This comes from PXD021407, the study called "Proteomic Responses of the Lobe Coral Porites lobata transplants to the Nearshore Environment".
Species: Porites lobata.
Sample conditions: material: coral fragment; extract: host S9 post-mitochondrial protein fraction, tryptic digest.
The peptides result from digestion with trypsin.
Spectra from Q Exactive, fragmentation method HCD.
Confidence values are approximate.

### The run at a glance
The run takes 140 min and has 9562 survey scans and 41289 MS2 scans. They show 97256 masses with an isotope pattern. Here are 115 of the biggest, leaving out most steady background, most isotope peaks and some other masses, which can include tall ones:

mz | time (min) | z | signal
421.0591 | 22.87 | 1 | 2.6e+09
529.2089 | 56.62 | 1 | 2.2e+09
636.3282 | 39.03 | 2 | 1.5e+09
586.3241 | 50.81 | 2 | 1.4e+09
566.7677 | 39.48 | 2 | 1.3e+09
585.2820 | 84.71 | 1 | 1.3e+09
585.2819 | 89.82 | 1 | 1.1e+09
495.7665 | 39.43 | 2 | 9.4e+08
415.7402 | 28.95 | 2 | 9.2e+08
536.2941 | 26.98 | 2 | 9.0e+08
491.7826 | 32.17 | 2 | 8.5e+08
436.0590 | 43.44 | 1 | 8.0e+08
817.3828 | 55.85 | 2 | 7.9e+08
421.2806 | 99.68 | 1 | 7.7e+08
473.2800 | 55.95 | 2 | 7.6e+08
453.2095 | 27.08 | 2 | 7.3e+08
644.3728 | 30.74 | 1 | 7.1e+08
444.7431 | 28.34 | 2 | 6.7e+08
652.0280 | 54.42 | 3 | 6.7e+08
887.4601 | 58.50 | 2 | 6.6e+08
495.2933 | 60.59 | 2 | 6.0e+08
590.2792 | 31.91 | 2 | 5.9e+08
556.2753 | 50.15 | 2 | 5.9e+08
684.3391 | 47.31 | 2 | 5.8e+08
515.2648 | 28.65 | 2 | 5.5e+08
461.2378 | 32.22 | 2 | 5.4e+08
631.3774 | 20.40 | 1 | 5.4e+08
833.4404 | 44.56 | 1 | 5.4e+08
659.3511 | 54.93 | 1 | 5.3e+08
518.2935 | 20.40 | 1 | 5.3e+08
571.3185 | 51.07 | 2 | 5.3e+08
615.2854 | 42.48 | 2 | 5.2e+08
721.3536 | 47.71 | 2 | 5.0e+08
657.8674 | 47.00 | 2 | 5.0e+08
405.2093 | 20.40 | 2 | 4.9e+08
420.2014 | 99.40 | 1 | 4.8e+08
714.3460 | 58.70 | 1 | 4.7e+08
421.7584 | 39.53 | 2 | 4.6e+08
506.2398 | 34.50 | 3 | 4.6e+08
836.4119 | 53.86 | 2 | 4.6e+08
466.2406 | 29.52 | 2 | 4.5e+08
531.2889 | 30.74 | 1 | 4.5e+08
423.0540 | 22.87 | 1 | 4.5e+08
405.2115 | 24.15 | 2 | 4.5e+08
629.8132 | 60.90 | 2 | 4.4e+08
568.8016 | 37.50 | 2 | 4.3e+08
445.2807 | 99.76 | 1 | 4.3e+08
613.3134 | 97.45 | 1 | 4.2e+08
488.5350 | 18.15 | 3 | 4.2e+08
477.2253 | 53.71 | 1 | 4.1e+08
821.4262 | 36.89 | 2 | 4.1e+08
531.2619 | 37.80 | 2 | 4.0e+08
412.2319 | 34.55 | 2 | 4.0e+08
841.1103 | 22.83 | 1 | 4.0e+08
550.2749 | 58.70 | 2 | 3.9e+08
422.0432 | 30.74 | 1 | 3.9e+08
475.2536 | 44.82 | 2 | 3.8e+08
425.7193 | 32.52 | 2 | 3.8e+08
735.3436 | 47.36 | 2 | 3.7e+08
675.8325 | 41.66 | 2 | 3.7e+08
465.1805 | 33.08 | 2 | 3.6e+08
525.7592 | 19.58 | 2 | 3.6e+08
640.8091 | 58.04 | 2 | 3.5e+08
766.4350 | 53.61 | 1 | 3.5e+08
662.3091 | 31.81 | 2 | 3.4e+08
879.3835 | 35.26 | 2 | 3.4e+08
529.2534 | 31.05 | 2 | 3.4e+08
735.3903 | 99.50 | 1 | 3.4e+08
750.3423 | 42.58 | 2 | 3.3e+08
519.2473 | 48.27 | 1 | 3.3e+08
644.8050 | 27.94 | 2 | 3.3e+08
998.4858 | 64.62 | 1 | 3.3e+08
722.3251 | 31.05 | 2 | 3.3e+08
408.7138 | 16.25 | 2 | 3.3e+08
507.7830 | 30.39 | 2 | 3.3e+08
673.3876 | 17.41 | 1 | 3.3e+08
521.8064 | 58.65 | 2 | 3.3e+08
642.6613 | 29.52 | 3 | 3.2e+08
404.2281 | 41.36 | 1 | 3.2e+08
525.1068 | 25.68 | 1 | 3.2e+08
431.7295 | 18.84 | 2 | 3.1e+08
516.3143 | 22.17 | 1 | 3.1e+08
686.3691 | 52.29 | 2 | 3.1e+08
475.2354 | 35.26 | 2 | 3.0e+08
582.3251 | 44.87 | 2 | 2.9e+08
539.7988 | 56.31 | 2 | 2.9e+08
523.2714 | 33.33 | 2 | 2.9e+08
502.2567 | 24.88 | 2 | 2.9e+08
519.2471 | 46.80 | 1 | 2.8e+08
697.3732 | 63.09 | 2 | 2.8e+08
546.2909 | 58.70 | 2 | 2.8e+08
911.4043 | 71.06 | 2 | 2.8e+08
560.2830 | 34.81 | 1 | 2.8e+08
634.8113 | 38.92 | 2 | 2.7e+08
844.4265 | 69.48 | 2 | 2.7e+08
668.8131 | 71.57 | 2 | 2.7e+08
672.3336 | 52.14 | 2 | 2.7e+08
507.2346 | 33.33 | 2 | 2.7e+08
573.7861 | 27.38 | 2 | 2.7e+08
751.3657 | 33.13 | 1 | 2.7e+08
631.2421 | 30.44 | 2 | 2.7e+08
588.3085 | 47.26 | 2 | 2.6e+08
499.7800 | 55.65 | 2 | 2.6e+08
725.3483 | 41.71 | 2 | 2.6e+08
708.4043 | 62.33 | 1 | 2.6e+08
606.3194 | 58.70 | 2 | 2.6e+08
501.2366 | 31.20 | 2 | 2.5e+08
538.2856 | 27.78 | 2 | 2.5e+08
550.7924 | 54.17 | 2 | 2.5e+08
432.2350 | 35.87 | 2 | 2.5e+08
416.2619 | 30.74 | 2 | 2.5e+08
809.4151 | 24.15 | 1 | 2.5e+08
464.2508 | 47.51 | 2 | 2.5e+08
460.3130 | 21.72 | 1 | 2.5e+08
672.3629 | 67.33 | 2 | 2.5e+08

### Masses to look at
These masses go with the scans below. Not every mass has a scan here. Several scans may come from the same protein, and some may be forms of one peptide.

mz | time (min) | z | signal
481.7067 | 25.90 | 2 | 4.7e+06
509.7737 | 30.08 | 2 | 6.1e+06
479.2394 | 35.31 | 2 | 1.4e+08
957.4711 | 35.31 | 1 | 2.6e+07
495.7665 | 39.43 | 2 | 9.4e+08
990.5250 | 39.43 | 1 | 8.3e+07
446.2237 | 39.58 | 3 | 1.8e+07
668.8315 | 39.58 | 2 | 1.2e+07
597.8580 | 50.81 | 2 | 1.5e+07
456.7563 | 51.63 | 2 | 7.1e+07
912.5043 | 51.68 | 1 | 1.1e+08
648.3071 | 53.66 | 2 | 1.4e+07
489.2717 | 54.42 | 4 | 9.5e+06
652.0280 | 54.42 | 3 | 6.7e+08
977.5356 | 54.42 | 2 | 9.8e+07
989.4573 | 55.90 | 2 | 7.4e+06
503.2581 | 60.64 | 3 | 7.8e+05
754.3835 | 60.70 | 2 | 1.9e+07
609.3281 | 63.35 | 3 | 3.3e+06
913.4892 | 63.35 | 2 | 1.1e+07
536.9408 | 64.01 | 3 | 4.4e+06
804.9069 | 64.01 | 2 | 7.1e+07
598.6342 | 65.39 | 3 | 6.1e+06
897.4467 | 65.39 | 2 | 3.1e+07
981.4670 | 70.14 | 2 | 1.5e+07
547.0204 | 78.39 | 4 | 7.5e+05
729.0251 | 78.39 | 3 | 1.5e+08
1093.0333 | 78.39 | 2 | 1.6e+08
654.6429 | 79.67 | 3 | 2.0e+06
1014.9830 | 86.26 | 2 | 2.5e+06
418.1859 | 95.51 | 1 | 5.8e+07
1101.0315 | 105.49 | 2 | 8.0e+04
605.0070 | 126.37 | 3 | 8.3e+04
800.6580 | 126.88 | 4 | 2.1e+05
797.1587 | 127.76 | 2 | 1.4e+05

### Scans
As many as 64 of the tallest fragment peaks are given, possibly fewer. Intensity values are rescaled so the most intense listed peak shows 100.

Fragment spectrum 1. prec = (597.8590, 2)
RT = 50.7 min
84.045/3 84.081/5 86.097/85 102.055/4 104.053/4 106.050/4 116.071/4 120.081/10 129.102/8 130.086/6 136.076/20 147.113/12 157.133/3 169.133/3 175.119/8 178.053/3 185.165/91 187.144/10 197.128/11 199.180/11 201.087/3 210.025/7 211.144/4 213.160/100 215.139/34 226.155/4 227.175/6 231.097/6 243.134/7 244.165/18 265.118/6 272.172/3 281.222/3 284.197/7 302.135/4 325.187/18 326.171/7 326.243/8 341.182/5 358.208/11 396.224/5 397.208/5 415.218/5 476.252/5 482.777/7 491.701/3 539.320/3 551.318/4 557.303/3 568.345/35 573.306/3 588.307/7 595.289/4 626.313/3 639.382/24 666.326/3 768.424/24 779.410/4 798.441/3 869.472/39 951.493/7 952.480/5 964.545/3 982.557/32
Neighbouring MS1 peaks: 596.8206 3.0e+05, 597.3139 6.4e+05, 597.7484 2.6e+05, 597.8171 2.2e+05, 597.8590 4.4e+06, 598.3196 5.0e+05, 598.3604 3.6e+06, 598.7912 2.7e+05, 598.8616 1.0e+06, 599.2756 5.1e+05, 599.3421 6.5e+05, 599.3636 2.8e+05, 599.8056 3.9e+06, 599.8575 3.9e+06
Likeliest peptide: VLLTEAPLNPK
Conf.: 99%
Source protein: Actin (PLOB_00035837, A0ABN8MVY4)
Ions assigned: y1 at 147.113, y2 at 244.165, y3 at 358.208, y5 at 568.345, y6 at 639.382, y7 at 768.424, y8 at 869.472, y9 at 982.557, b2 at 213.160, b3 at 326.243, y1-H2O at 129.102, y1-NH3 at 130.086, y2-H2O at 226.155, y3-NH3 at 341.182, y5-NH3 at 551.318, y9-H2O at 964.545, y9-H2O^2 at 482.777, y10-H2O^2 at 539.320, a2 at 185.165, int(LT-CO) at 187.144, int(LT-H2O) at 197.128, int(LL-CO) at 199.180, int(EA) at 201.087, int(PL) at 211.144, int(LT) at 215.139, int(LL) at 227.175, int(TE) at 231.097, int(TEA) at 302.135, int(PLN) at 325.187, int(APLN) at 396.224, int(LTEA) at 415.218, imm. E-H2O at 84.045, imm. K-NH3 at 84.081, imm. L/I at 86.097, imm. E at 102.055

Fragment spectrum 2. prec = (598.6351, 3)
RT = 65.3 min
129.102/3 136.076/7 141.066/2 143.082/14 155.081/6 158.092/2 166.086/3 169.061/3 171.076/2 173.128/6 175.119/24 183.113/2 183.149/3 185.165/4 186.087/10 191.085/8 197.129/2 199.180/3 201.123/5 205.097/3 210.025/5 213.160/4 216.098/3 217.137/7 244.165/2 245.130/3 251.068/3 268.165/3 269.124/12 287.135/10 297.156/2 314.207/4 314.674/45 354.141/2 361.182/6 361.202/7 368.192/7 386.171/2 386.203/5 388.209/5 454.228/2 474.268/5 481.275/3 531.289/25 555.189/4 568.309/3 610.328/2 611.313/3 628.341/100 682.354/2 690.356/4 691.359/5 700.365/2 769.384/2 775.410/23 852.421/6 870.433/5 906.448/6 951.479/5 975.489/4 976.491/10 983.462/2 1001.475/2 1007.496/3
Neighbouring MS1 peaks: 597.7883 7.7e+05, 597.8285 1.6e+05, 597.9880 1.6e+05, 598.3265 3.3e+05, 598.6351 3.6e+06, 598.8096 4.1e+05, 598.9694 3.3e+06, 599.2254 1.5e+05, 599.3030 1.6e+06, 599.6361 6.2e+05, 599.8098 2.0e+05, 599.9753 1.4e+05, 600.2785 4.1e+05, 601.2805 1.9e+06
Likeliest peptide: ANTVLSGGSTMFPGIADR
Conf.: 99%
Source protein: Actin (PLOB_00035837, A0ABN8MVY4)
Ions assigned: y1 at 175.119, y3 at 361.182, y4 at 474.268, y5 at 531.289, y6 at 628.341, y6^2 at 314.674, y7 at 775.410, y7^2 at 388.209, y8 at 906.448, y9 at 1007.496, b2 at 186.087, b3 at 287.135, b4 at 386.203, b8 at 700.365, y6-H2O at 610.328, y6-NH3 at 611.313, b2-NH3 at 169.061, b3-H2O at 269.124, b4-H2O at 368.192, b5-H2O at 481.275, b6-H2O at 568.309, b8-H2O at 682.354, b9-H2O at 769.384, b10-H2O at 870.433, b11-H2O at 1001.475, a2 at 158.092, int(PG) at 155.081, int(TV-CO) at 173.128, int(TV-H2O) at 183.113, int(VL-CO) at 185.165, int(TV) at 201.123, int(VL) at 213.160, int(NT) at 216.098, int(FP) at 245.130, int(PGI) at 268.165, int(TVL) at 314.207, int(PGIAD) at 454.228

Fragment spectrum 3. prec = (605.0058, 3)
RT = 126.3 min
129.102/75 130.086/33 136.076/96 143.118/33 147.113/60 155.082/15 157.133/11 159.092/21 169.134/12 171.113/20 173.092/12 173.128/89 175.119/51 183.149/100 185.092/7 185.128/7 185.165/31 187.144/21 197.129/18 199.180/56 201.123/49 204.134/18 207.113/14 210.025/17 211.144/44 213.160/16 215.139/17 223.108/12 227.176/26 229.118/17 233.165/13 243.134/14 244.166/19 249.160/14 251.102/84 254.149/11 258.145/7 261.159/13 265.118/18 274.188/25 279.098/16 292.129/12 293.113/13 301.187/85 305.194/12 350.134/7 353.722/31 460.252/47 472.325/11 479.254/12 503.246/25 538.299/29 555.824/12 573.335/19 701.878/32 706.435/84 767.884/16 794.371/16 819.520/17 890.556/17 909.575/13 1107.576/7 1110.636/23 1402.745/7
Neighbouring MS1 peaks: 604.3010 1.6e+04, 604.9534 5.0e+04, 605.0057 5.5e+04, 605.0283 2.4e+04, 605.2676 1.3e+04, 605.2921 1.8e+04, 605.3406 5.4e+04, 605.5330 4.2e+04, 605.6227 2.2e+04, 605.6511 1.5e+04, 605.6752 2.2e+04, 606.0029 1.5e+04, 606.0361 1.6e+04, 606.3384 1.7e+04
Likeliest peptide: TVPIYEGYALPHAIIR
Conf.: 50%
Other possibilities: TVPIYEGYALPHAILR (50%)
I/L variants: identical fragment masses.
Source protein: Actin (PLOB_00035837, A0ABN8MVY4)
Ions assigned, taking the likeliest candidate: y1 at 175.119, y4 at 472.325, y5^2 at 305.194, y6 at 706.435, y6^2 at 353.722, y7 at 819.520, y8 at 890.556, y10 at 1110.636, y10^2 at 555.824, y12 at 1402.745, y12^2 at 701.878, y14^3 at 538.299, b2 at 201.123, b10 at 1107.576, a2 at 173.128, int(GYA) at 292.129, int(YEG) at 350.134, int(PIYE) at 503.246, imm. Y at 136.076

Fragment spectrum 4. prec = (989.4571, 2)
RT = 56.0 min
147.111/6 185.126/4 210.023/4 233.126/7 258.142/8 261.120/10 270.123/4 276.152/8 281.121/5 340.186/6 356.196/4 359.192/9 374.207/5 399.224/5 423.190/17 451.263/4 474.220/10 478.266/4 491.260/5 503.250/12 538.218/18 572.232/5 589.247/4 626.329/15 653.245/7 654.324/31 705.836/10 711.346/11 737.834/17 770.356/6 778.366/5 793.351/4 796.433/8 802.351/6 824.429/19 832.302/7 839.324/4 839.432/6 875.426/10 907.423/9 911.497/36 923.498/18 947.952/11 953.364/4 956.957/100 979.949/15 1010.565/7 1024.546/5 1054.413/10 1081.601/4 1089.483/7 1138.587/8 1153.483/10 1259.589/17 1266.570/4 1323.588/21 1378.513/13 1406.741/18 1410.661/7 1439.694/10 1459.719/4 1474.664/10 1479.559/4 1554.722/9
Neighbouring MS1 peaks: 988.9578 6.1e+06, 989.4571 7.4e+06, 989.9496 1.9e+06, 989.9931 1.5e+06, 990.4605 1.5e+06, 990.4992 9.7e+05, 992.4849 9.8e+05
Likeliest peptide: YPIEHGIVTNWDEM[Oxidation]EK picked at isotope +1
Conf.: 55%
Other possibilities: YPIEHGIVTNWEDM[Oxidation]EK picked at isotope +1 (15%)
The peaks leave doubt about the order of one residue pair.
Source protein: Actin (PLOB_00035837, A0ABN8MVY4), if the peptide is right
Ions assigned, taking the likeliest candidate: y1 at 147.111, y2 at 276.152, y3 at 423.190, y12 at 1474.664, y12^2 at 737.834, y13^2 at 802.351, y15^2 at 907.423, b2 at 261.120, b3 at 374.207, b4 at 503.250, b13 at 1554.722, y2-H2O at 258.142, y3-CH4SO at 359.192, y12-CH4SO at 1410.661, y12-CH4SO^2 at 705.836, y13-CH4SO^2 at 770.356, y13-H2O^2 at 793.351, y15-CH4SO^2 at 875.426, b3-H2O at 356.196, a2 at 233.126, precursor-CH4SO^2 at 956.957, precursor-H2O^2 at 979.949, int(PIE) at 340.186

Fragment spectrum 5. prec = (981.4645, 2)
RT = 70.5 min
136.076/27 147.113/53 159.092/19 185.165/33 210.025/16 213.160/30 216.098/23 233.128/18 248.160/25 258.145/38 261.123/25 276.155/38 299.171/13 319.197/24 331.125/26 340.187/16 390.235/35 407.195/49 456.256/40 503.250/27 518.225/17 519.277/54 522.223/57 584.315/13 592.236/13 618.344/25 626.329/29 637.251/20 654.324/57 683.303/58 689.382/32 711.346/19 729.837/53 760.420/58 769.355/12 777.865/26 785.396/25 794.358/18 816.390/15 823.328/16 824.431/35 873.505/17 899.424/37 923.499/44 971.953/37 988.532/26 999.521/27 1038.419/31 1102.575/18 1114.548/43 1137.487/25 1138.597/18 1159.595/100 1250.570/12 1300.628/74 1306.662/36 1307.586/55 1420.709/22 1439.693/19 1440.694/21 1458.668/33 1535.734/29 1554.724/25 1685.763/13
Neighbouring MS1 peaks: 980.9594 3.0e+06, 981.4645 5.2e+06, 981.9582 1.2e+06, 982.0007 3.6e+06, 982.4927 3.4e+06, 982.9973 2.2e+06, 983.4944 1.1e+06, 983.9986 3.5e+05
Likeliest peptide: YPIEHGIVTNWDEMEK picked at isotope +1
Conf.: 75%
Source protein: Actin (PLOB_00035837, A0ABN8MVY4), if the peptide is right
Ions assigned: y1 at 147.113, y2 at 276.155, y3 at 407.195, y12 at 1458.668, y12^2 at 729.837, y13^2 at 794.358, y15^2 at 899.424, b2 at 261.123, b4 at 503.250, b13 at 1554.724, b13^2 at 777.865, b14 at 1685.763, y2-H2O at 258.145, y4-H2O at 518.225, b13-NH3^2 at 769.355, a2 at 233.128, precursor-H2O^2 at 971.953, int(PIE) at 340.187, imm. Y at 136.076, imm. W at 159.092

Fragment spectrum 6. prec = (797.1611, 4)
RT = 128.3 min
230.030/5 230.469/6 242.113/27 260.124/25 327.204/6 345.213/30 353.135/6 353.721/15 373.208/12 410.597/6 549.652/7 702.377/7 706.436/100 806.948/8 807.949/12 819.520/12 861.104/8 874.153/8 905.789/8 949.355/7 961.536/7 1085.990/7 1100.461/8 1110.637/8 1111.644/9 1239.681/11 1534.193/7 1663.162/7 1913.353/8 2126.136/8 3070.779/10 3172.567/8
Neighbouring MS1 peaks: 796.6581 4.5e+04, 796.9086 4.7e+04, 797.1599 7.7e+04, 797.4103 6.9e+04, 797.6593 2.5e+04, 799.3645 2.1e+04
Likeliest peptide: TTGIVFDSGDGVSHTVPIYEGYALPHAILR
Conf.: 50%
Ions assigned: y6 at 706.436, y6^2 at 353.721, y7 at 819.520, y10 at 1110.637, y11 at 1239.681, y14^2 at 806.948, b3 at 260.124, b4 at 373.208, b3-H2O at 242.113, a4 at 345.213, y10 M+1 at 1111.644

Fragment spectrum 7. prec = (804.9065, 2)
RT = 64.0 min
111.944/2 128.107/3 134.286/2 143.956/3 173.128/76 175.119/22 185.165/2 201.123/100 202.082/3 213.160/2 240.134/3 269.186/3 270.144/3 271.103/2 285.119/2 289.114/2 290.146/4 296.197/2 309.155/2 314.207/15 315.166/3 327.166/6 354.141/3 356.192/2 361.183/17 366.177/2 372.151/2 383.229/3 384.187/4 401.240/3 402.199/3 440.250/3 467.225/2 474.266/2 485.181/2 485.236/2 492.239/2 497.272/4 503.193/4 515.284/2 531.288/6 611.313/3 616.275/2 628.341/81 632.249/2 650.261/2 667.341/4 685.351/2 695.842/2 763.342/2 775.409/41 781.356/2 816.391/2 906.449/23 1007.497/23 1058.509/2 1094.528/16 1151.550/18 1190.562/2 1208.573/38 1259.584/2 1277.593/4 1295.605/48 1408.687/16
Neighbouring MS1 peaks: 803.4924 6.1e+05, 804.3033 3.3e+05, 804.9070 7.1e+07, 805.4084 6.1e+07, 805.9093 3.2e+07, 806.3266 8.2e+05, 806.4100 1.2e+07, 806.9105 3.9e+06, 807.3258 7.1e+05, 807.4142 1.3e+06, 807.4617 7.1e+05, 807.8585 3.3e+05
Compared with scan 2, the neutral mass is about 185.09 Da lighter. Recurring here: that scan's y1, y3, y4, y5, y6, y7, y8 and y9. Shifted by that mass: that scan's b4 to 201.123 (b2 here), b8 to 515.284 (b6 here).
Likeliest peptide: TVLSGGSTMFPGIADR
Conf.: 99%
Source protein: Actin (PLOB_00035837, A0ABN8MVY4)
Ions assigned: y1 at 175.119, y2 at 290.146, y3 at 361.183, y4 at 474.266, y5 at 531.288, y6 at 628.341, y7 at 775.409, y8 at 906.449, y9 at 1007.497, y10 at 1094.528, y11 at 1151.550, y12 at 1208.573, y13 at 1295.605, y14 at 1408.687, b2 at 201.123, b3 at 314.207, b4 at 401.240, b6 at 515.284, y6-NH3 at 611.313, y12-H2O at 1190.562, y13-H2O at 1277.593, y14-H2O^2 at 695.842, b3-H2O at 296.197, b4-H2O at 383.229, b5-H2O at 440.250, b6-H2O at 497.272, b8-H2O at 685.351, b9-H2O at 816.391, a2 at 173.128, int(VL-CO) at 185.165, int(SGG) at 202.082, int(VL) at 213.160, int(SGGS) at 289.114, int(LSGG) at 315.166

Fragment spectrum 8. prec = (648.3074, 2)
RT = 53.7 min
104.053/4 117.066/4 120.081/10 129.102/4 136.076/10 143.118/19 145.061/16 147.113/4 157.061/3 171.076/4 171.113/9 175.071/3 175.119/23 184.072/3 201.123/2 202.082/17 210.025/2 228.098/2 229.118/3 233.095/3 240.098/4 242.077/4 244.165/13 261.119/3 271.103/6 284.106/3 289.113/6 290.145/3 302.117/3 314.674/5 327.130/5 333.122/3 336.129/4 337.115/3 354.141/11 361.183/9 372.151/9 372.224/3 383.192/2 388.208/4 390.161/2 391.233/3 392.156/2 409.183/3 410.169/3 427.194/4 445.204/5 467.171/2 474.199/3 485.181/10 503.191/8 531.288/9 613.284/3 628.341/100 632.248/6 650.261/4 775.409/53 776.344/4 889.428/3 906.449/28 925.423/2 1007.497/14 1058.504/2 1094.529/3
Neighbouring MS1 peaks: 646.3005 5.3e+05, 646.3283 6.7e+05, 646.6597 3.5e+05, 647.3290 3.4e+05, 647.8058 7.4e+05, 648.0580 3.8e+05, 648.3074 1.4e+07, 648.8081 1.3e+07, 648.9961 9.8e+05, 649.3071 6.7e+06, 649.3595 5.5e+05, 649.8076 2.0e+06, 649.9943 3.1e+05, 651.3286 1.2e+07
Against scan 7, the neutral mass is about 313.20 Da lighter. The peaks in common include scan 7's y2, y3, y5, y6, y7, y8, y9 and y10. Shifted by that mass: that scan's b6 to 202.082 (b3 here).
Likeliest peptide: SGGSTMFPGIADR
Conf.: 99%
Source protein: Actin (PLOB_00035837, A0ABN8MVY4)
Ions assigned: y1 at 175.119, y2 at 290.145, y3 at 361.183, y5 at 531.288, y6 at 628.341, y6^2 at 314.674, y7 at 775.409, y7^2 at 388.208, y8 at 906.449, y9 at 1007.497, y10 at 1094.529, b2 at 145.061, b3 at 202.082, b4 at 289.113, b5 at 390.161, y8-NH3 at 889.428, b3-H2O at 184.072, b4-H2O at 271.103, b5-H2O at 372.151, b6-H2O at 503.191, b7-H2O at 650.261, a2 at 117.066, a4 at 261.119, int(GI-CO) at 143.118, int(GI) at 171.113, int(TM) at 233.095, imm. M at 104.053, imm. F at 120.081

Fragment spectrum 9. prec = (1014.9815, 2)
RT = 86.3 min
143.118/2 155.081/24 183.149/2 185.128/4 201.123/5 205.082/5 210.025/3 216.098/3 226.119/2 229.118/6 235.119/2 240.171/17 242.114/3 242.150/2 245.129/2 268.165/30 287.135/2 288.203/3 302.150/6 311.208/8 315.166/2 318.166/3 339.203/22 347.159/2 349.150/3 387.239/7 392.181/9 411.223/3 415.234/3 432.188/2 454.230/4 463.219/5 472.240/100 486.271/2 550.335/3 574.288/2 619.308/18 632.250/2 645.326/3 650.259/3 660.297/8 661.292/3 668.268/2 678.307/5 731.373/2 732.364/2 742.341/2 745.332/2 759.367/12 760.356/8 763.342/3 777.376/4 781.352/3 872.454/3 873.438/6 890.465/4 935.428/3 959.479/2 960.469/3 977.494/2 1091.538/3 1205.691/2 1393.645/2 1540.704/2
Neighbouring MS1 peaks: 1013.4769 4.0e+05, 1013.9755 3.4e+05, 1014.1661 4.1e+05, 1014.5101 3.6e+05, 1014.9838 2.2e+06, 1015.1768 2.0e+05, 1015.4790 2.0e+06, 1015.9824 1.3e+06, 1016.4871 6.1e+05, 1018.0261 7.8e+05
Likeliest peptide: DLYANTVLSGGSTMFPGIAD
Conf.: 99%
Source protein: Actin (PLOB_00035837, A0ABN8MVY4)
Ions assigned: y2 at 205.082, y3 at 318.166, y5 at 472.240, y6 at 619.308, b2 at 229.118, b3 at 392.181, b4 at 463.219, b6 at 678.307, b7 at 777.376, b8 at 890.465, b9 at 977.494, b11 at 1091.538, y5-H2O at 454.230, b6-H2O at 660.297, b7-H2O at 759.367, b7-NH3 at 760.356, b8-H2O at 872.454, b8-NH3 at 873.438, b9-H2O at 959.479, b9-NH3 at 960.469, b15-NH3 at 1540.704, a2 at 201.123, int(PG) at 155.081, int(IA) at 185.128, int(NT) at 216.098, int(GIA) at 242.150, int(FP) at 245.129, int(PGI) at 268.165, int(ANT) at 287.135, int(FPG) at 302.150, int(NTV) at 315.166, int(PGIA) at 339.203, int(YAN) at 349.150, int(FPGI) at 415.234

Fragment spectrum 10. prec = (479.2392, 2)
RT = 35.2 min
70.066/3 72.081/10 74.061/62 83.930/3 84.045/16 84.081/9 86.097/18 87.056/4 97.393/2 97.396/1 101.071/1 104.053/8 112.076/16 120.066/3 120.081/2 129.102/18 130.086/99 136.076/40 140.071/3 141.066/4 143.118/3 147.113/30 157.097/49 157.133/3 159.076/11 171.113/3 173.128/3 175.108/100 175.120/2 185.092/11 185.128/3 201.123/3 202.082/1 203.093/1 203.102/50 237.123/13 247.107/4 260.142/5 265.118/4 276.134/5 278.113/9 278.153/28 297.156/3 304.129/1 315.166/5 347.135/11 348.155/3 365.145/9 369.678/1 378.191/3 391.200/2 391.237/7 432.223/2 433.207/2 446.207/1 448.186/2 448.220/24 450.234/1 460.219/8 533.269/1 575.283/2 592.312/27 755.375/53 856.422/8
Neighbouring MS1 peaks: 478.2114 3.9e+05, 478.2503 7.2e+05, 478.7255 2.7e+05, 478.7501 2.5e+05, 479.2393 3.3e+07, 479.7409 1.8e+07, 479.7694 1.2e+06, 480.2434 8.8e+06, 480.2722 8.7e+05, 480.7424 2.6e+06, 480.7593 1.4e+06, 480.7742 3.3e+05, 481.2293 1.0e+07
Likeliest peptide: TTYNSIMK
Conf.: 99%
Source protein: Actin (PLOB_00035837, A0ABN8MVY4)
Ions assigned: y1 at 147.113, y2 at 278.153, y3 at 391.237, y5 at 592.312, y6 at 755.375, y6^2 at 378.191, y7 at 856.422, b2 at 203.102, y1-H2O at 129.102, y1-NH3 at 130.086, y2-H2O at 260.142, y5-NH3 at 575.283, y6-NH3^2 at 369.678, b2-H2O at 185.092, b3-H2O at 348.155, a1 at 74.061, a2 at 175.108, int(SI-CO) at 173.128, int(SI) at 201.123, int(NS) at 202.082, int(TY-CO) at 237.123, int(TY-H2O) at 247.107, int(TY) at 265.118, int(YN) at 278.113, int(NSI-H2O) at 297.156, int(NSI) at 315.166, int(YNS-H2O) at 347.135, int(YNS) at 365.145, int(NSIM) at 446.207, imm. K-NH3 at 84.081, imm. L/I at 86.097, imm. N at 87.056, imm. M at 104.053, imm. Y at 136.076

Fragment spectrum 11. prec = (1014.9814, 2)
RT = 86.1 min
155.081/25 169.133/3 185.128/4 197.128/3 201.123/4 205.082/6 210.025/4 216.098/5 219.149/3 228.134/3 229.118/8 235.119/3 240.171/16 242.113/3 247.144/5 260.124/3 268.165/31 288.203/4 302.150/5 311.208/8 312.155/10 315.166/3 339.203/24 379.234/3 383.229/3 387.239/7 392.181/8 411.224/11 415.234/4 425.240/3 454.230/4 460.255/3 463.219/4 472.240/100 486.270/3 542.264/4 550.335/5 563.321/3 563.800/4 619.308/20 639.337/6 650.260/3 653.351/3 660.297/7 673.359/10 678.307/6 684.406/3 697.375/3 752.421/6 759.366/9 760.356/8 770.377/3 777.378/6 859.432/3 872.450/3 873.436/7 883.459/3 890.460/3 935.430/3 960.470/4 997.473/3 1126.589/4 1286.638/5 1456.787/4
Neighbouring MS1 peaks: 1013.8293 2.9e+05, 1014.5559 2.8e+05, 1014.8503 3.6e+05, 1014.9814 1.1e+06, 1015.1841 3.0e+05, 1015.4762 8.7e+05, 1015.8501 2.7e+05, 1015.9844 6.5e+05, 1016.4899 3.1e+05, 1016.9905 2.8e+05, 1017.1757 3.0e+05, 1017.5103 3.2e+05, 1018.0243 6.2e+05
Same precursor as scan 9 and at about the same time. Shared peaks include scan 9's b3, b4, b6, b7, b8, y2, y5 and y6.
Likeliest peptide: DLYANTVLSGGSTMFPGIAD
Conf.: 90%
Source protein: Actin (PLOB_00035837, A0ABN8MVY4)
Ions assigned: y2 at 205.082, y5 at 472.240, y6 at 619.308, b2 at 229.118, b3 at 392.181, b4 at 463.219, b6 at 678.307, b7 at 777.378, b8 at 890.460, y5-H2O at 454.230, b6-H2O at 660.297, b7-H2O at 759.366, b7-NH3 at 760.356, b8-H2O at 872.450, b8-NH3 at 873.436, b9-NH3 at 960.470, a2 at 201.123, int(PG) at 155.081, int(IA) at 185.128, int(NT) at 216.098, int(PGI) at 268.165, int(FPG) at 302.150, int(NTV) at 315.166, int(PGIA) at 339.203, int(FPGI) at 415.234

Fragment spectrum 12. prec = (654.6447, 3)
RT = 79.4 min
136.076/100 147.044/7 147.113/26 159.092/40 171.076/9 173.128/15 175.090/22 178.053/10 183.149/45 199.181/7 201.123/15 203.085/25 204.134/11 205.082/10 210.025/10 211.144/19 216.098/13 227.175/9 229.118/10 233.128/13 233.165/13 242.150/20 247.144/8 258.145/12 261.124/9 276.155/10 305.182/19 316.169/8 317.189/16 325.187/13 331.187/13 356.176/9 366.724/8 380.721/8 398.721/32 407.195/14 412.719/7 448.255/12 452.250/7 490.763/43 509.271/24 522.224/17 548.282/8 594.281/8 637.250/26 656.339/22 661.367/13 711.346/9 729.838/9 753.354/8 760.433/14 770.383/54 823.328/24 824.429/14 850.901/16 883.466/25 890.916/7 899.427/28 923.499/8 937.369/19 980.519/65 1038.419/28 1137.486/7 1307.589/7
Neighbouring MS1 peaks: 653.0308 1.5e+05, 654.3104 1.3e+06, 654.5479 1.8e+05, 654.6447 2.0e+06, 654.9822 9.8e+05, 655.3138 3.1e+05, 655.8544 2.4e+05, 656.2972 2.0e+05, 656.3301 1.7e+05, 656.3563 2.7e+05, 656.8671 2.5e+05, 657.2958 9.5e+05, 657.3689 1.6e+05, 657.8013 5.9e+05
Likeliest peptide: YPIEHGIVTNWDEMEK picked at isotope +1
Conf.: 75%
Source protein: Actin (PLOB_00035837, A0ABN8MVY4), if the peptide is right
Ions assigned: y1 at 147.113, y2 at 276.155, y3 at 407.195, y12^2 at 729.838, y14^2 at 850.901, y15^2 at 899.427, b2 at 261.124, y2-H2O at 258.145, y15-NH3^2 at 890.916, a2 at 233.128, imm. Y at 136.076, imm. W at 159.092

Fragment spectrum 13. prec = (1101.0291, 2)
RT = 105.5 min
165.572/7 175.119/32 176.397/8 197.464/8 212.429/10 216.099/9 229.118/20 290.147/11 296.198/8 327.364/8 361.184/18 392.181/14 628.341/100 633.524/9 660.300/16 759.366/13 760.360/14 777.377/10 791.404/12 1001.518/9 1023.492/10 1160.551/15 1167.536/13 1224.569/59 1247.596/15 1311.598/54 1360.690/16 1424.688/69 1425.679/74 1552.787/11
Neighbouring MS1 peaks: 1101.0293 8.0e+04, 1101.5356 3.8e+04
Likeliest peptide: DLYANTVLSGGSTMYPGIADR
Conf.: 90%
Source protein: Actin (PLOB_00035837, A0ABN8MVY4)
Ions assigned: y1 at 175.119, y2 at 290.147, y3 at 361.184, y6 at 628.341, y7 at 791.404, y9 at 1023.492, y11 at 1167.536, y12 at 1224.569, y13 at 1311.598, y14 at 1424.688, b2 at 229.118, b3 at 392.181, b7 at 777.377, b6-H2O at 660.300, b7-H2O at 759.366, b12-H2O at 1160.551, int(NT) at 216.099, y14 M+1 at 1425.679

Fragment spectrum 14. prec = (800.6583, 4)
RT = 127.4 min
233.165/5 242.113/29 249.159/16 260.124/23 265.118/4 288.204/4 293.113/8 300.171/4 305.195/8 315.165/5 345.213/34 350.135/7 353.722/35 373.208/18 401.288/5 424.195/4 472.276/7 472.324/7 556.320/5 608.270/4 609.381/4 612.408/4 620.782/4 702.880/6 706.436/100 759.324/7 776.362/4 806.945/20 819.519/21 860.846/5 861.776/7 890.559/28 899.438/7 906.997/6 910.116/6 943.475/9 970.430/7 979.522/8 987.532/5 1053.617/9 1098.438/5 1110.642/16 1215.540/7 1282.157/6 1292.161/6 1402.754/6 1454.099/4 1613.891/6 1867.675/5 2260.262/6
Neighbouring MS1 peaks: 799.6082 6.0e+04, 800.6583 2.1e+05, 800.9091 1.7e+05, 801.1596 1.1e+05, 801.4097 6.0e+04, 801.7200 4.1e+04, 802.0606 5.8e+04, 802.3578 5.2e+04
Likeliest peptide: TTGIVM[Oxidation]DSGDGVTHTVPIYEGYALPHAILR
Conf.: 70%
Other possibilities: TTGIVM[Oxidation]DSGDGVTHTVPIYEGYALPHAIIR (25%)
I/L variants: identical fragment masses.
Source protein: Actin (PLOB_00035837, A0ABN8MVY4)
Ions assigned, taking the likeliest candidate: y2 at 288.204, y3 at 401.288, y4 at 472.324, y5 at 609.381, y5^2 at 305.195, y6 at 706.436, y6^2 at 353.722, y7 at 819.519, y8 at 890.559, y9 at 1053.617, y10 at 1110.642, y12 at 1402.754, y14^2 at 806.945, y16^2 at 906.997, b3 at 260.124, b4 at 373.208, b5 at 472.276, b18^2 at 899.438, y24-H2O^2 at 1282.157, b3-H2O at 242.113, a4 at 345.213, int(YE-CO) at 265.118, int(YE) at 293.113, int(YEG) at 350.135

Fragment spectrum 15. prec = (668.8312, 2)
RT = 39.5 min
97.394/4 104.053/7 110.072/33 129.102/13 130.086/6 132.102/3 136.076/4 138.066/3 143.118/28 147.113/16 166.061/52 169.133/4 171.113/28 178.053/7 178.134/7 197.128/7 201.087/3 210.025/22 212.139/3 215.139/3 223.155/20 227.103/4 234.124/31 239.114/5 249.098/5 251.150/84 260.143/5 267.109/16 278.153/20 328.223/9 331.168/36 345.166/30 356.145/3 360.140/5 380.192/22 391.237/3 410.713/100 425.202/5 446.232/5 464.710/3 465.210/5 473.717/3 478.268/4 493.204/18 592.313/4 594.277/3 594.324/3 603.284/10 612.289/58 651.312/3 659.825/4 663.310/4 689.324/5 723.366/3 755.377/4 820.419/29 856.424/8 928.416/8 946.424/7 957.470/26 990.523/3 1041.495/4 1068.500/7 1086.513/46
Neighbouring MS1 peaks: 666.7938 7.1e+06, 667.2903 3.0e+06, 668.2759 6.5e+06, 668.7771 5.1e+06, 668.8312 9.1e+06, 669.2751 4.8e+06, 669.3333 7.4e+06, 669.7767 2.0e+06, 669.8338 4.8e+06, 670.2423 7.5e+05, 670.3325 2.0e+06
Relative to scan 10, the neutral mass is about 379.18 Da heavier. Recurring here: scan 10's y1, y2, y3, y5, y6 and y7.
Likeliest peptide: IHETTYNSIMK
Conf.: 99%
Source protein: Actin (PLOB_00035837, A0ABN8MVY4)
Ions assigned: y1 at 147.113, y2 at 278.153, y3 at 391.237, y4 at 478.268, y5 at 592.313, y6 at 755.377, y7 at 856.424, y8 at 957.470, y9 at 1086.513, y10^2 at 612.289, b2 at 251.150, b3 at 380.192, b8 at 946.424, b8^2 at 473.717, y1-H2O at 129.102, y1-NH3 at 130.086, y2-H2O at 260.143, y9-H2O at 1068.500, y10-H2O^2 at 603.284, b8-H2O at 928.416, b8-H2O^2 at 464.710, b9-H2O at 1041.495, a2 at 223.155, precursor-H2O^2 at 659.825, int(HE-CO) at 239.114, int(HE-H2O) at 249.098, int(HE) at 267.109, imm. M at 104.053, imm. H at 110.072, imm. Y at 136.076

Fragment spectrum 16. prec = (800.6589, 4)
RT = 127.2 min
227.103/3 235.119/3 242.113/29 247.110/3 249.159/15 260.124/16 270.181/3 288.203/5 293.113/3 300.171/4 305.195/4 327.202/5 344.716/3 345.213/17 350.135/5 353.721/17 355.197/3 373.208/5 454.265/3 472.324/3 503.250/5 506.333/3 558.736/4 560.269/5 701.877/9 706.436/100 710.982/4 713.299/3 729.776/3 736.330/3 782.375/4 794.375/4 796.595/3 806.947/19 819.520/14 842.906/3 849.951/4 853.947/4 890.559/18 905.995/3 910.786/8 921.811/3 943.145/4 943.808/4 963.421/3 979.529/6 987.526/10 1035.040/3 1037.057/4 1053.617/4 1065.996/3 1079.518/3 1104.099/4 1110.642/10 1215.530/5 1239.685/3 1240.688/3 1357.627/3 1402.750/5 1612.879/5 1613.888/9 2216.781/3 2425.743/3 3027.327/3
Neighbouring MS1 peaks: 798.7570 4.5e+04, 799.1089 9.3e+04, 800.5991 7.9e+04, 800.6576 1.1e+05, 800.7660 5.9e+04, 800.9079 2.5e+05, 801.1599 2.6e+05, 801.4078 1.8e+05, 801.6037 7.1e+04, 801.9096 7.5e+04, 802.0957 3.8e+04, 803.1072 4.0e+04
Likeliest peptide: TTGIVM[Oxidation]DSGDGVTHTVPIYEGYALPHAILR
Conf.: 70%
Other possibilities: TTGIVM[Oxidation]DSGDGVTHTVPIYEGYALPHAIIR (25%)
I/L variants: identical fragment masses.
Source protein: Actin (PLOB_00035837, A0ABN8MVY4)
Ions assigned, taking the likeliest candidate: y2 at 288.203, y4 at 472.324, y5^2 at 305.195, y6 at 706.436, y6^2 at 353.721, y7 at 819.520, y8 at 890.559, y9 at 1053.617, y10 at 1110.642, y11 at 1239.685, y12 at 1402.750, y12^2 at 701.877, y14 at 1612.879, y14^2 at 806.947, y20^2 at 1104.099, y26^3 at 943.145, b3 at 260.124, b4 at 373.208, b16^2 at 794.375, b3-H2O at 242.113, b4-H2O at 355.197, b5-H2O at 454.265, a4 at 345.213, int(PH) at 235.119, int(VM[Oxidation]) at 247.110, int(GIV) at 270.181, int(YE) at 293.113, int(YEG) at 350.135, int(PIYE) at 503.250, int(PIYEG) at 560.269, y11 M+1 at 1240.688, y14 M+1 at 1613.888

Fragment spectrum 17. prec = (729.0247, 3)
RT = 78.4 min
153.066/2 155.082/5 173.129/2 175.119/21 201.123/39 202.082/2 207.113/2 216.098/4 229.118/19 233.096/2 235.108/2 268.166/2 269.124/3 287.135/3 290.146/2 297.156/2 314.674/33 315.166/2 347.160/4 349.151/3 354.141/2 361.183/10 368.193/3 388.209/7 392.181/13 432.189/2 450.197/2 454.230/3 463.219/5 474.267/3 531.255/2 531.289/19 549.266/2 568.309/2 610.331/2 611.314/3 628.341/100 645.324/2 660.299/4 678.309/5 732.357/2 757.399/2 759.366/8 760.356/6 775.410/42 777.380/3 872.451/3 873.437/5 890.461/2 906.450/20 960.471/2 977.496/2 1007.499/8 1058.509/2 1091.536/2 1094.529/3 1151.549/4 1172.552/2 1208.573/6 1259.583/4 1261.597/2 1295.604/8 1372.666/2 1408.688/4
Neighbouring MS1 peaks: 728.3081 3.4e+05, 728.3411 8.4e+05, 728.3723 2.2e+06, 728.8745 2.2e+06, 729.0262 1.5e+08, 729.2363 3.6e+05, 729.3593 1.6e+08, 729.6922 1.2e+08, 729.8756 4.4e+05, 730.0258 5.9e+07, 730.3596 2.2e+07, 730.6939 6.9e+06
Against scan 9, this peptide measures about 156.10 Da heavier. Recurring here: that scan's b2, b3, b4, b6, b7, b8, b9 and b11. Moved by the same mass: scan 9's y2 to 361.183 (y3 here), y3 to 474.267 (y4 here), y5 to 628.341 (y6 here), y6 to 775.410 (y7 here).
Likeliest peptide: DLYANTVLSGGSTMFPGIADR
Conf.: 99%
Source protein: Actin (PLOB_00035837, A0ABN8MVY4)
Ions assigned: y1 at 175.119, y2 at 290.146, y3 at 361.183, y4 at 474.267, y5 at 531.289, y6 at 628.341, y6^2 at 314.674, y7 at 775.410, y7^2 at 388.209, y8 at 906.450, y9 at 1007.499, y10 at 1094.529, y11 at 1151.549, y12 at 1208.573, y13 at 1295.604, y14 at 1408.688, b2 at 229.118, b3 at 392.181, b4 at 463.219, b6 at 678.309, b7 at 777.380, b8 at 890.461, b9 at 977.496, b11 at 1091.536, y6-H2O at 610.331, y6-NH3 at 611.314, y7-H2O at 757.399, b6-H2O at 660.299, b7-H2O at 759.366, b7-NH3 at 760.356, b8-H2O at 872.451, b8-NH3 at 873.437, b9-NH3 at 960.471, b13-H2O at 1261.597, a2 at 201.123, int(PG) at 155.082, int(SGG) at 202.082, int(YA-CO) at 207.113, int(NT) at 216.098, int(TM) at 233.096, int(YA) at 235.108, int(PGI) at 268.166, int(ANT-H2O) at 269.124, int(ANT) at 287.135, int(NTV-H2O) at 297.156, int(NTV) at 315.166, int(YAN) at 349.151, int(YANT) at 450.197, int(PGIAD) at 454.230

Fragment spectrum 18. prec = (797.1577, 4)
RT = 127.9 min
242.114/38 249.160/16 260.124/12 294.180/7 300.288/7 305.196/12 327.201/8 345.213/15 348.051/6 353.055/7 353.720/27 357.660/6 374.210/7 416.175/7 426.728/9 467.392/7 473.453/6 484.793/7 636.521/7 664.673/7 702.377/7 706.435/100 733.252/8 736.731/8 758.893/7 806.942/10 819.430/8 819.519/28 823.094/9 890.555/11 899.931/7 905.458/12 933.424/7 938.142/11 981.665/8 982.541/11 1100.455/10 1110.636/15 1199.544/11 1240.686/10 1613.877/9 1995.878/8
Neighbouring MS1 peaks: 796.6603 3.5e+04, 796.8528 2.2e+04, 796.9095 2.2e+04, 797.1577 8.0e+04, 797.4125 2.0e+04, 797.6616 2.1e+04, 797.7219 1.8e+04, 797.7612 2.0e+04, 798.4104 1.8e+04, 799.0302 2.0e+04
Likeliest peptide: TTGIVM[Oxidation]DSGDGVSHTVPIYEGYALPHAILR
Conf.: 50%
Other possibilities: TTGIVFDSGDGVSHTVPIYEGYALPHAILR (30%)
The evidence is split between these peptides.
Ions assigned, taking the likeliest candidate: y5^2 at 305.196, y6 at 706.435, y6^2 at 353.720, y7 at 819.519, y8 at 890.555, y10 at 1110.636, y14^2 at 806.942, y25^3 at 905.458, b3 at 260.124, y6-NH3^2 at 345.213, b3-H2O at 242.114, int(PIY) at 374.210

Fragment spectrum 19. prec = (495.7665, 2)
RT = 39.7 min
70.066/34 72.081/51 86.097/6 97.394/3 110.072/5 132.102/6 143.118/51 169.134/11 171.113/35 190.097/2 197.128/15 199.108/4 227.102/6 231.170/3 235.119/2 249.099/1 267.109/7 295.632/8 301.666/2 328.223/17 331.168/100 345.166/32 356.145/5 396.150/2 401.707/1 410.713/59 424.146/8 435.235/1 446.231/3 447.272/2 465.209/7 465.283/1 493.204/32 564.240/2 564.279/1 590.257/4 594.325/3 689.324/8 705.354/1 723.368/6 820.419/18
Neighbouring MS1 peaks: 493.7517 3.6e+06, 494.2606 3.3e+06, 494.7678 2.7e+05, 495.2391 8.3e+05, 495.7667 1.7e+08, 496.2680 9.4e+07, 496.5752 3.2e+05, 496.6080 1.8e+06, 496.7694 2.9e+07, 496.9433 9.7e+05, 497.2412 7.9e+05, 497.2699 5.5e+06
Likeliest peptide: VAPEEHPVL
Conf.: 99%
Source protein: Actin (PLOB_00035837, A0ABN8MVY4)
Ions assigned: y1 at 132.102, y2 at 231.170, y3 at 328.223, y4 at 465.283, y5 at 594.325, y6 at 723.368, y7 at 820.419, y7^2 at 410.713, y8^2 at 446.231, b2 at 171.113, y4-H2O at 447.272, y6-H2O at 705.354, y7-H2O^2 at 401.707, a2 at 143.118, int(PV-CO) at 169.134, int(PV) at 197.128, int(PE-CO) at 199.108, int(PE) at 227.102, int(HP) at 235.119, int(EH-H2O) at 249.099, int(EH) at 267.109, int(PEE) at 356.145, int(EEH) at 396.150, int(PEEH) at 493.204, int(PEEHP) at 590.257, int(PEEHPV) at 689.324, imm. P at 70.066, imm. V at 72.081, imm. L/I at 86.097, imm. H at 110.072

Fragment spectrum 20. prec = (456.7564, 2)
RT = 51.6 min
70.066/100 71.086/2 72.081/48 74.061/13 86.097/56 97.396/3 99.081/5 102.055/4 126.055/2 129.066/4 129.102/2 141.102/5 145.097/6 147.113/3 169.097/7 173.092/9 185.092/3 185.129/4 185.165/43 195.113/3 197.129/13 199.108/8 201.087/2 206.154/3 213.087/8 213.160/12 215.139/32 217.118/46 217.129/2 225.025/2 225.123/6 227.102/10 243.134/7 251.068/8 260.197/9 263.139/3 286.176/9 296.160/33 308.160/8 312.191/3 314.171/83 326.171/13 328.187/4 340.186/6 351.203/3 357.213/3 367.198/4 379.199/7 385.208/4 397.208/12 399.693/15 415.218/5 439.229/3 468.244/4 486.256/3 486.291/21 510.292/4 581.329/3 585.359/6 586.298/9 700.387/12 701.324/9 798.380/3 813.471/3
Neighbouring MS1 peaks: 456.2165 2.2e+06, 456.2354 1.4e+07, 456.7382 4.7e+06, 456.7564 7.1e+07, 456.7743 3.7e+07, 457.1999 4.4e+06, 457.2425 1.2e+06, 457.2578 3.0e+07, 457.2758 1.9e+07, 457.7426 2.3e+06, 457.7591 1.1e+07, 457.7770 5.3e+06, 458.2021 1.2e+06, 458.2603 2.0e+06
Likeliest peptide: EITALAPPT
Conf.: 99%
Source protein: Actin (PLOB_00035837, A0ABN8MVY4)
Ions assigned: y2 at 217.118, y3 at 314.171, y4 at 385.208, b2 at 243.134, b4 at 415.218, y2-H2O at 199.108, y3-H2O at 296.160, y4-H2O at 367.198, b2-H2O at 225.123, b3-H2O at 326.171, b4-H2O at 397.208, b5-H2O at 510.292, b6-H2O at 581.329, a1 at 102.055, a2 at 215.139, int(AP-CO) at 141.102, int(TA-CO) at 145.097, int(AP) at 169.097, int(TA) at 173.092, int(AL) at 185.129, int(PP) at 195.113, int(ITA) at 286.176, int(TALA) at 357.213, imm. P at 70.066, imm. T at 74.061, imm. L/I at 86.097

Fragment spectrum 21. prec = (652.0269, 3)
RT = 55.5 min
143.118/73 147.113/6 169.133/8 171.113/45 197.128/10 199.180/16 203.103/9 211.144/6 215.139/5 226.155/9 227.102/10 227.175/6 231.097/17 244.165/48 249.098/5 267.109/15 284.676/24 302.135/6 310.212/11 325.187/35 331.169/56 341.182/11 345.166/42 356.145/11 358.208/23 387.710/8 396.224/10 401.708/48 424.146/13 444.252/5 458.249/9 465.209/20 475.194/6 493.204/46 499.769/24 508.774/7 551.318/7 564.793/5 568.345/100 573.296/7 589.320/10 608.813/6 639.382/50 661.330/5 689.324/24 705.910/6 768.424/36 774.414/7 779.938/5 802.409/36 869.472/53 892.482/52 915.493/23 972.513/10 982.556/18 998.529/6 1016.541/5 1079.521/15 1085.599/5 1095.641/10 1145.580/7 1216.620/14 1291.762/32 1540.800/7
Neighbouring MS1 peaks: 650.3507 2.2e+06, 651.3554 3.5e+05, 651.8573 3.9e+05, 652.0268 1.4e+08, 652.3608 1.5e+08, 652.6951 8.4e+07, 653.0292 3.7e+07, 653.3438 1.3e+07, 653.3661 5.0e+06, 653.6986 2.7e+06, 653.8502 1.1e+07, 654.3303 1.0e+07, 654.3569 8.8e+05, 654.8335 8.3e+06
Compared with scan 1, the neutral mass is about 759.36 Da heavier. The peaks in common include that scan's y1, y2, y3, y5, y6, y7, y8 and y9. Shifted by that mass: that scan's b2 to 972.513 (b9 here), b3 to 1085.599 (b10 here).
Likeliest peptide: VAPEEHPVLLTEAPLNPK
Conf.: 99%
Source protein: Actin (PLOB_00035837, A0ABN8MVY4)
Ions assigned: y1 at 147.113, y2 at 244.165, y3 at 358.208, y5 at 568.345, y5^2 at 284.676, y6 at 639.382, y7 at 768.424, y8 at 869.472, y9 at 982.556, y10 at 1095.641, y12 at 1291.762, y16^2 at 892.482, b2 at 171.113, b9 at 972.513, b10 at 1085.599, y2-H2O at 226.155, y3-NH3 at 341.182, y5-NH3 at 551.318, y13-H2O^2 at 705.910, a2 at 143.118, int(PV-CO) at 169.133, int(PV) at 197.128, int(LL-CO) at 199.180, int(TE-CO) at 203.103, int(PL) at 211.144, int(LT) at 215.139, int(PE) at 227.102, int(LL) at 227.175, int(TE) at 231.097, int(EH-H2O) at 249.098, int(EH) at 267.109, int(TEA) at 302.135, int(PVL) at 310.212, int(PLN) at 325.187, int(PEE) at 356.145, int(APLN) at 396.224, int(PEEH) at 493.204, int(PEEHPV) at 689.324

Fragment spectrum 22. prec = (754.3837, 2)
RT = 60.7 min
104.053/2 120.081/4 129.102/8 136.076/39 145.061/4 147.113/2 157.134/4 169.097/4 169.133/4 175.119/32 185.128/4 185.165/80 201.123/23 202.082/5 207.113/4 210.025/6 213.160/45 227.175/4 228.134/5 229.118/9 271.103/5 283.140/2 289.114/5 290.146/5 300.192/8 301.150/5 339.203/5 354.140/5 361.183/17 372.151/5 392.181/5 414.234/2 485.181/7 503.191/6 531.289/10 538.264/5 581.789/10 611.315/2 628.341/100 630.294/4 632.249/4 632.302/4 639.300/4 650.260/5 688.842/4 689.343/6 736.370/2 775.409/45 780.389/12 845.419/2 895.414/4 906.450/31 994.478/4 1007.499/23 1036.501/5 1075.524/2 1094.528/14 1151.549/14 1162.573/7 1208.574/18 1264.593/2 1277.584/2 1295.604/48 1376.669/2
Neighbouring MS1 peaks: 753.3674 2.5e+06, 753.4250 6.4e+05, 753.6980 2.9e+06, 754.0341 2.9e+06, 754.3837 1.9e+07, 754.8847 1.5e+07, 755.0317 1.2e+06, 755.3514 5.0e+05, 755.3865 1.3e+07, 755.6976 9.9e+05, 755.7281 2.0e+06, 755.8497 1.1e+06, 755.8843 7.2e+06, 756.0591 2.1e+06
Relative to scan 7, the neutral mass is about 101.05 Da lighter. The peaks in common include scan 7's y6, y7, y8, y9, y10, y11, y12 and y13. Moved by the same mass: scan 7's b3 to 213.160 (b2 here), b4 to 300.192 (b3 here), b6 to 414.234 (b5 here).
Likeliest peptide: VLSGGSTMFPGIADR
Conf.: 99%
Source protein: Actin (PLOB_00035837, A0ABN8MVY4)
Ions assigned: y1 at 175.119, y2 at 290.146, y3 at 361.183, y5 at 531.289, y6 at 628.341, y7 at 775.409, y8 at 906.450, y9 at 1007.499, y10 at 1094.528, y11 at 1151.549, y12 at 1208.574, y13 at 1295.604, b2 at 213.160, b3 at 300.192, b5 at 414.234, y6-NH3 at 611.315, y13-H2O at 1277.584, y13-H2O^2 at 639.300, b4-H2O at 339.203, a2 at 185.165, int(SG) at 145.061, int(IA-CO) at 157.134, int(IA) at 185.128, int(LS) at 201.123, int(SGG) at 202.082, int(SGGS) at 289.114, imm. M at 104.053, imm. F at 120.081

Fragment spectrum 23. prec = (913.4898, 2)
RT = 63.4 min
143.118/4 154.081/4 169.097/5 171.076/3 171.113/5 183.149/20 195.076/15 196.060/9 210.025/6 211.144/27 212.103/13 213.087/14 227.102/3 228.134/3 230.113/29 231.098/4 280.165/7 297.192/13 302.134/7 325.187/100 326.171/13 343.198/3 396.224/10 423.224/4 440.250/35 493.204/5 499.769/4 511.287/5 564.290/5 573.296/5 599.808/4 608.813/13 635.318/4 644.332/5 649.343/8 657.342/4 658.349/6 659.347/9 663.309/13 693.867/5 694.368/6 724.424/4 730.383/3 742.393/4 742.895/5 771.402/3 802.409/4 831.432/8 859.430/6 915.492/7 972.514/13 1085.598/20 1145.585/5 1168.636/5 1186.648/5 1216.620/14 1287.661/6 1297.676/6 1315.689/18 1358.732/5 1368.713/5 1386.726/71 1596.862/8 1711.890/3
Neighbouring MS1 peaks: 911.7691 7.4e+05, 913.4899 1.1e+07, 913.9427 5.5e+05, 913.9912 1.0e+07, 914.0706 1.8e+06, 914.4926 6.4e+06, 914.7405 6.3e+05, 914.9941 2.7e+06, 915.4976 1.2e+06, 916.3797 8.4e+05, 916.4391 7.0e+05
Against scan 21, the neutral mass is about 128.09 Da lighter. Shared peaks include that scan's b2, b9 and b10. Shifted by that mass: that scan's y3 to 230.113 (y2 here), y5 to 440.250 (y4 here), y6 to 511.287 (y5 here).
Likeliest peptide: VAPEEHPVLLTEAPLNP
Conf.: 99%
Source protein: Actin (PLOB_00035837, A0ABN8MVY4)
Ions assigned: y2 at 230.113, y3 at 343.198, y4 at 440.250, y5 at 511.287, b2 at 171.113, b6 at 663.309, b8 at 859.430, b9 at 972.514, b10 at 1085.598, b11 at 1186.648, b12 at 1315.689, b12^2 at 658.349, b13 at 1386.726, b13^2 at 693.867, b14^2 at 742.393, b15 at 1596.862, y2-H2O at 212.103, y2-NH3 at 213.087, y3-H2O at 325.187, y3-NH3 at 326.171, y4-NH3 at 423.224, y14-NH3^2 at 771.402, b11-H2O at 1168.636, b12-H2O at 1297.676, b12-H2O^2 at 649.343, b13-H2O at 1368.713, a2 at 143.118, a6 at 635.318, a8 at 831.432, a13 at 1358.732, int(AP) at 169.097, int(PL-CO) at 183.149, int(PL) at 211.144, int(PE) at 227.102, int(LN) at 228.134, int(TE) at 231.098, int(TEA) at 302.134, int(APLN) at 396.224, int(PEEH) at 493.204, b13^2 M+1 at 694.368, b14^2 M+1 at 742.895

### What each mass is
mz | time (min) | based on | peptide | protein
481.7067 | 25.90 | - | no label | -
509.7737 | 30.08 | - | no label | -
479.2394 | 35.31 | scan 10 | TTYNSIMK | Actin (A0ABN8MVY4)
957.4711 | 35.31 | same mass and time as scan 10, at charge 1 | TTYNSIMK | Actin (A0ABN8MVY4)
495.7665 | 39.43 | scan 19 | VAPEEHPVL | Actin (A0ABN8MVY4)
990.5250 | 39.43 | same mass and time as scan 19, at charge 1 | VAPEEHPVL | Actin (A0ABN8MVY4)
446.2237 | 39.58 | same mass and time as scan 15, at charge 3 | IHETTYNSIMK | Actin (A0ABN8MVY4)
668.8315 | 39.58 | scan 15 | IHETTYNSIMK | Actin (A0ABN8MVY4)
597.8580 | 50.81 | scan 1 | VLLTEAPLNPK | Actin (A0ABN8MVY4)
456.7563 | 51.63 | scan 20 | EITALAPPT | Actin (A0ABN8MVY4)
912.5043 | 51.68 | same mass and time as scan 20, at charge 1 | EITALAPPT | Actin (A0ABN8MVY4)
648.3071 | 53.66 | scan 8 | SGGSTMFPGIADR | Actin (A0ABN8MVY4)
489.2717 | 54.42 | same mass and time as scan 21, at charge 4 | VAPEEHPVLLTEAPLNPK | Actin (A0ABN8MVY4)
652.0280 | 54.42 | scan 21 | VAPEEHPVLLTEAPLNPK | Actin (A0ABN8MVY4)
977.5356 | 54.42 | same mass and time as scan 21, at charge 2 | VAPEEHPVLLTEAPLNPK | Actin (A0ABN8MVY4)
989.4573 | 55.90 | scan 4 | YPIEHGIVTNWDEM[Oxidation]EK picked at isotope +1 (uncertain) | Actin (A0ABN8MVY4), if the peptide is right
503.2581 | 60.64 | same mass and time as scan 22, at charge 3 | VLSGGSTMFPGIADR | Actin (A0ABN8MVY4)
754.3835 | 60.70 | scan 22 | VLSGGSTMFPGIADR | Actin (A0ABN8MVY4)
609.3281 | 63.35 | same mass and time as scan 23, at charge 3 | VAPEEHPVLLTEAPLNP | Actin (A0ABN8MVY4)
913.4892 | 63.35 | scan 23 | VAPEEHPVLLTEAPLNP | Actin (A0ABN8MVY4)
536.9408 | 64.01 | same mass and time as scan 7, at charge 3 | TVLSGGSTMFPGIADR | Actin (A0ABN8MVY4)
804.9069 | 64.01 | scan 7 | TVLSGGSTMFPGIADR | Actin (A0ABN8MVY4)
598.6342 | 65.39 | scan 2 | ANTVLSGGSTMFPGIADR | Actin (A0ABN8MVY4)
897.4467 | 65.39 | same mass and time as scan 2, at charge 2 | ANTVLSGGSTMFPGIADR | Actin (A0ABN8MVY4)
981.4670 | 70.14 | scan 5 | YPIEHGIVTNWDEMEK picked at isotope +1 (uncertain) | Actin (A0ABN8MVY4), if the peptide is right
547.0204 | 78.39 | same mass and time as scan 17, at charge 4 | DLYANTVLSGGSTMFPGIADR | Actin (A0ABN8MVY4)
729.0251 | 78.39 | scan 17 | DLYANTVLSGGSTMFPGIADR | Actin (A0ABN8MVY4)
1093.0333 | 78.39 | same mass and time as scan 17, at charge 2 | DLYANTVLSGGSTMFPGIADR | Actin (A0ABN8MVY4)
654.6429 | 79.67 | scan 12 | YPIEHGIVTNWDEMEK picked at isotope +1 (uncertain) | Actin (A0ABN8MVY4), if the peptide is right
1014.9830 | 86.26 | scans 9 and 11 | DLYANTVLSGGSTMFPGIAD | Actin (A0ABN8MVY4)
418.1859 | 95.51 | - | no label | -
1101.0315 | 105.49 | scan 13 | DLYANTVLSGGSTMYPGIADR | Actin (A0ABN8MVY4)
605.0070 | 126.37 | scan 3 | TVPIYEGYALPHAIIR (I or L uncertain) | Actin (A0ABN8MVY4)
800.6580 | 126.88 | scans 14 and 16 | TTGIVM[Oxidation]DSGDGVTHTVPIYEGYALPHAILR (I or L uncertain) | Actin (A0ABN8MVY4)
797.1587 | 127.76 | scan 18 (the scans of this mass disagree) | TTGIVM[Oxidation]DSGDGVSHTVPIYEGYALPHAILR (uncertain) | -

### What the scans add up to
- Scans 1, 2, 3, 7, 8, 9, 10, 11, 13, 14, 15, 16, 17, 19, 20, 21, 22 and 23: 16 peptides of Actin (PLOB_00035837, A0ABN8MVY4). These scans cover residues 97-114, 149-178, 275-285, 293-313, 317-325 and 1469-1489 of its 1701 residues. Scans 4, 5 and 12 may belong here too.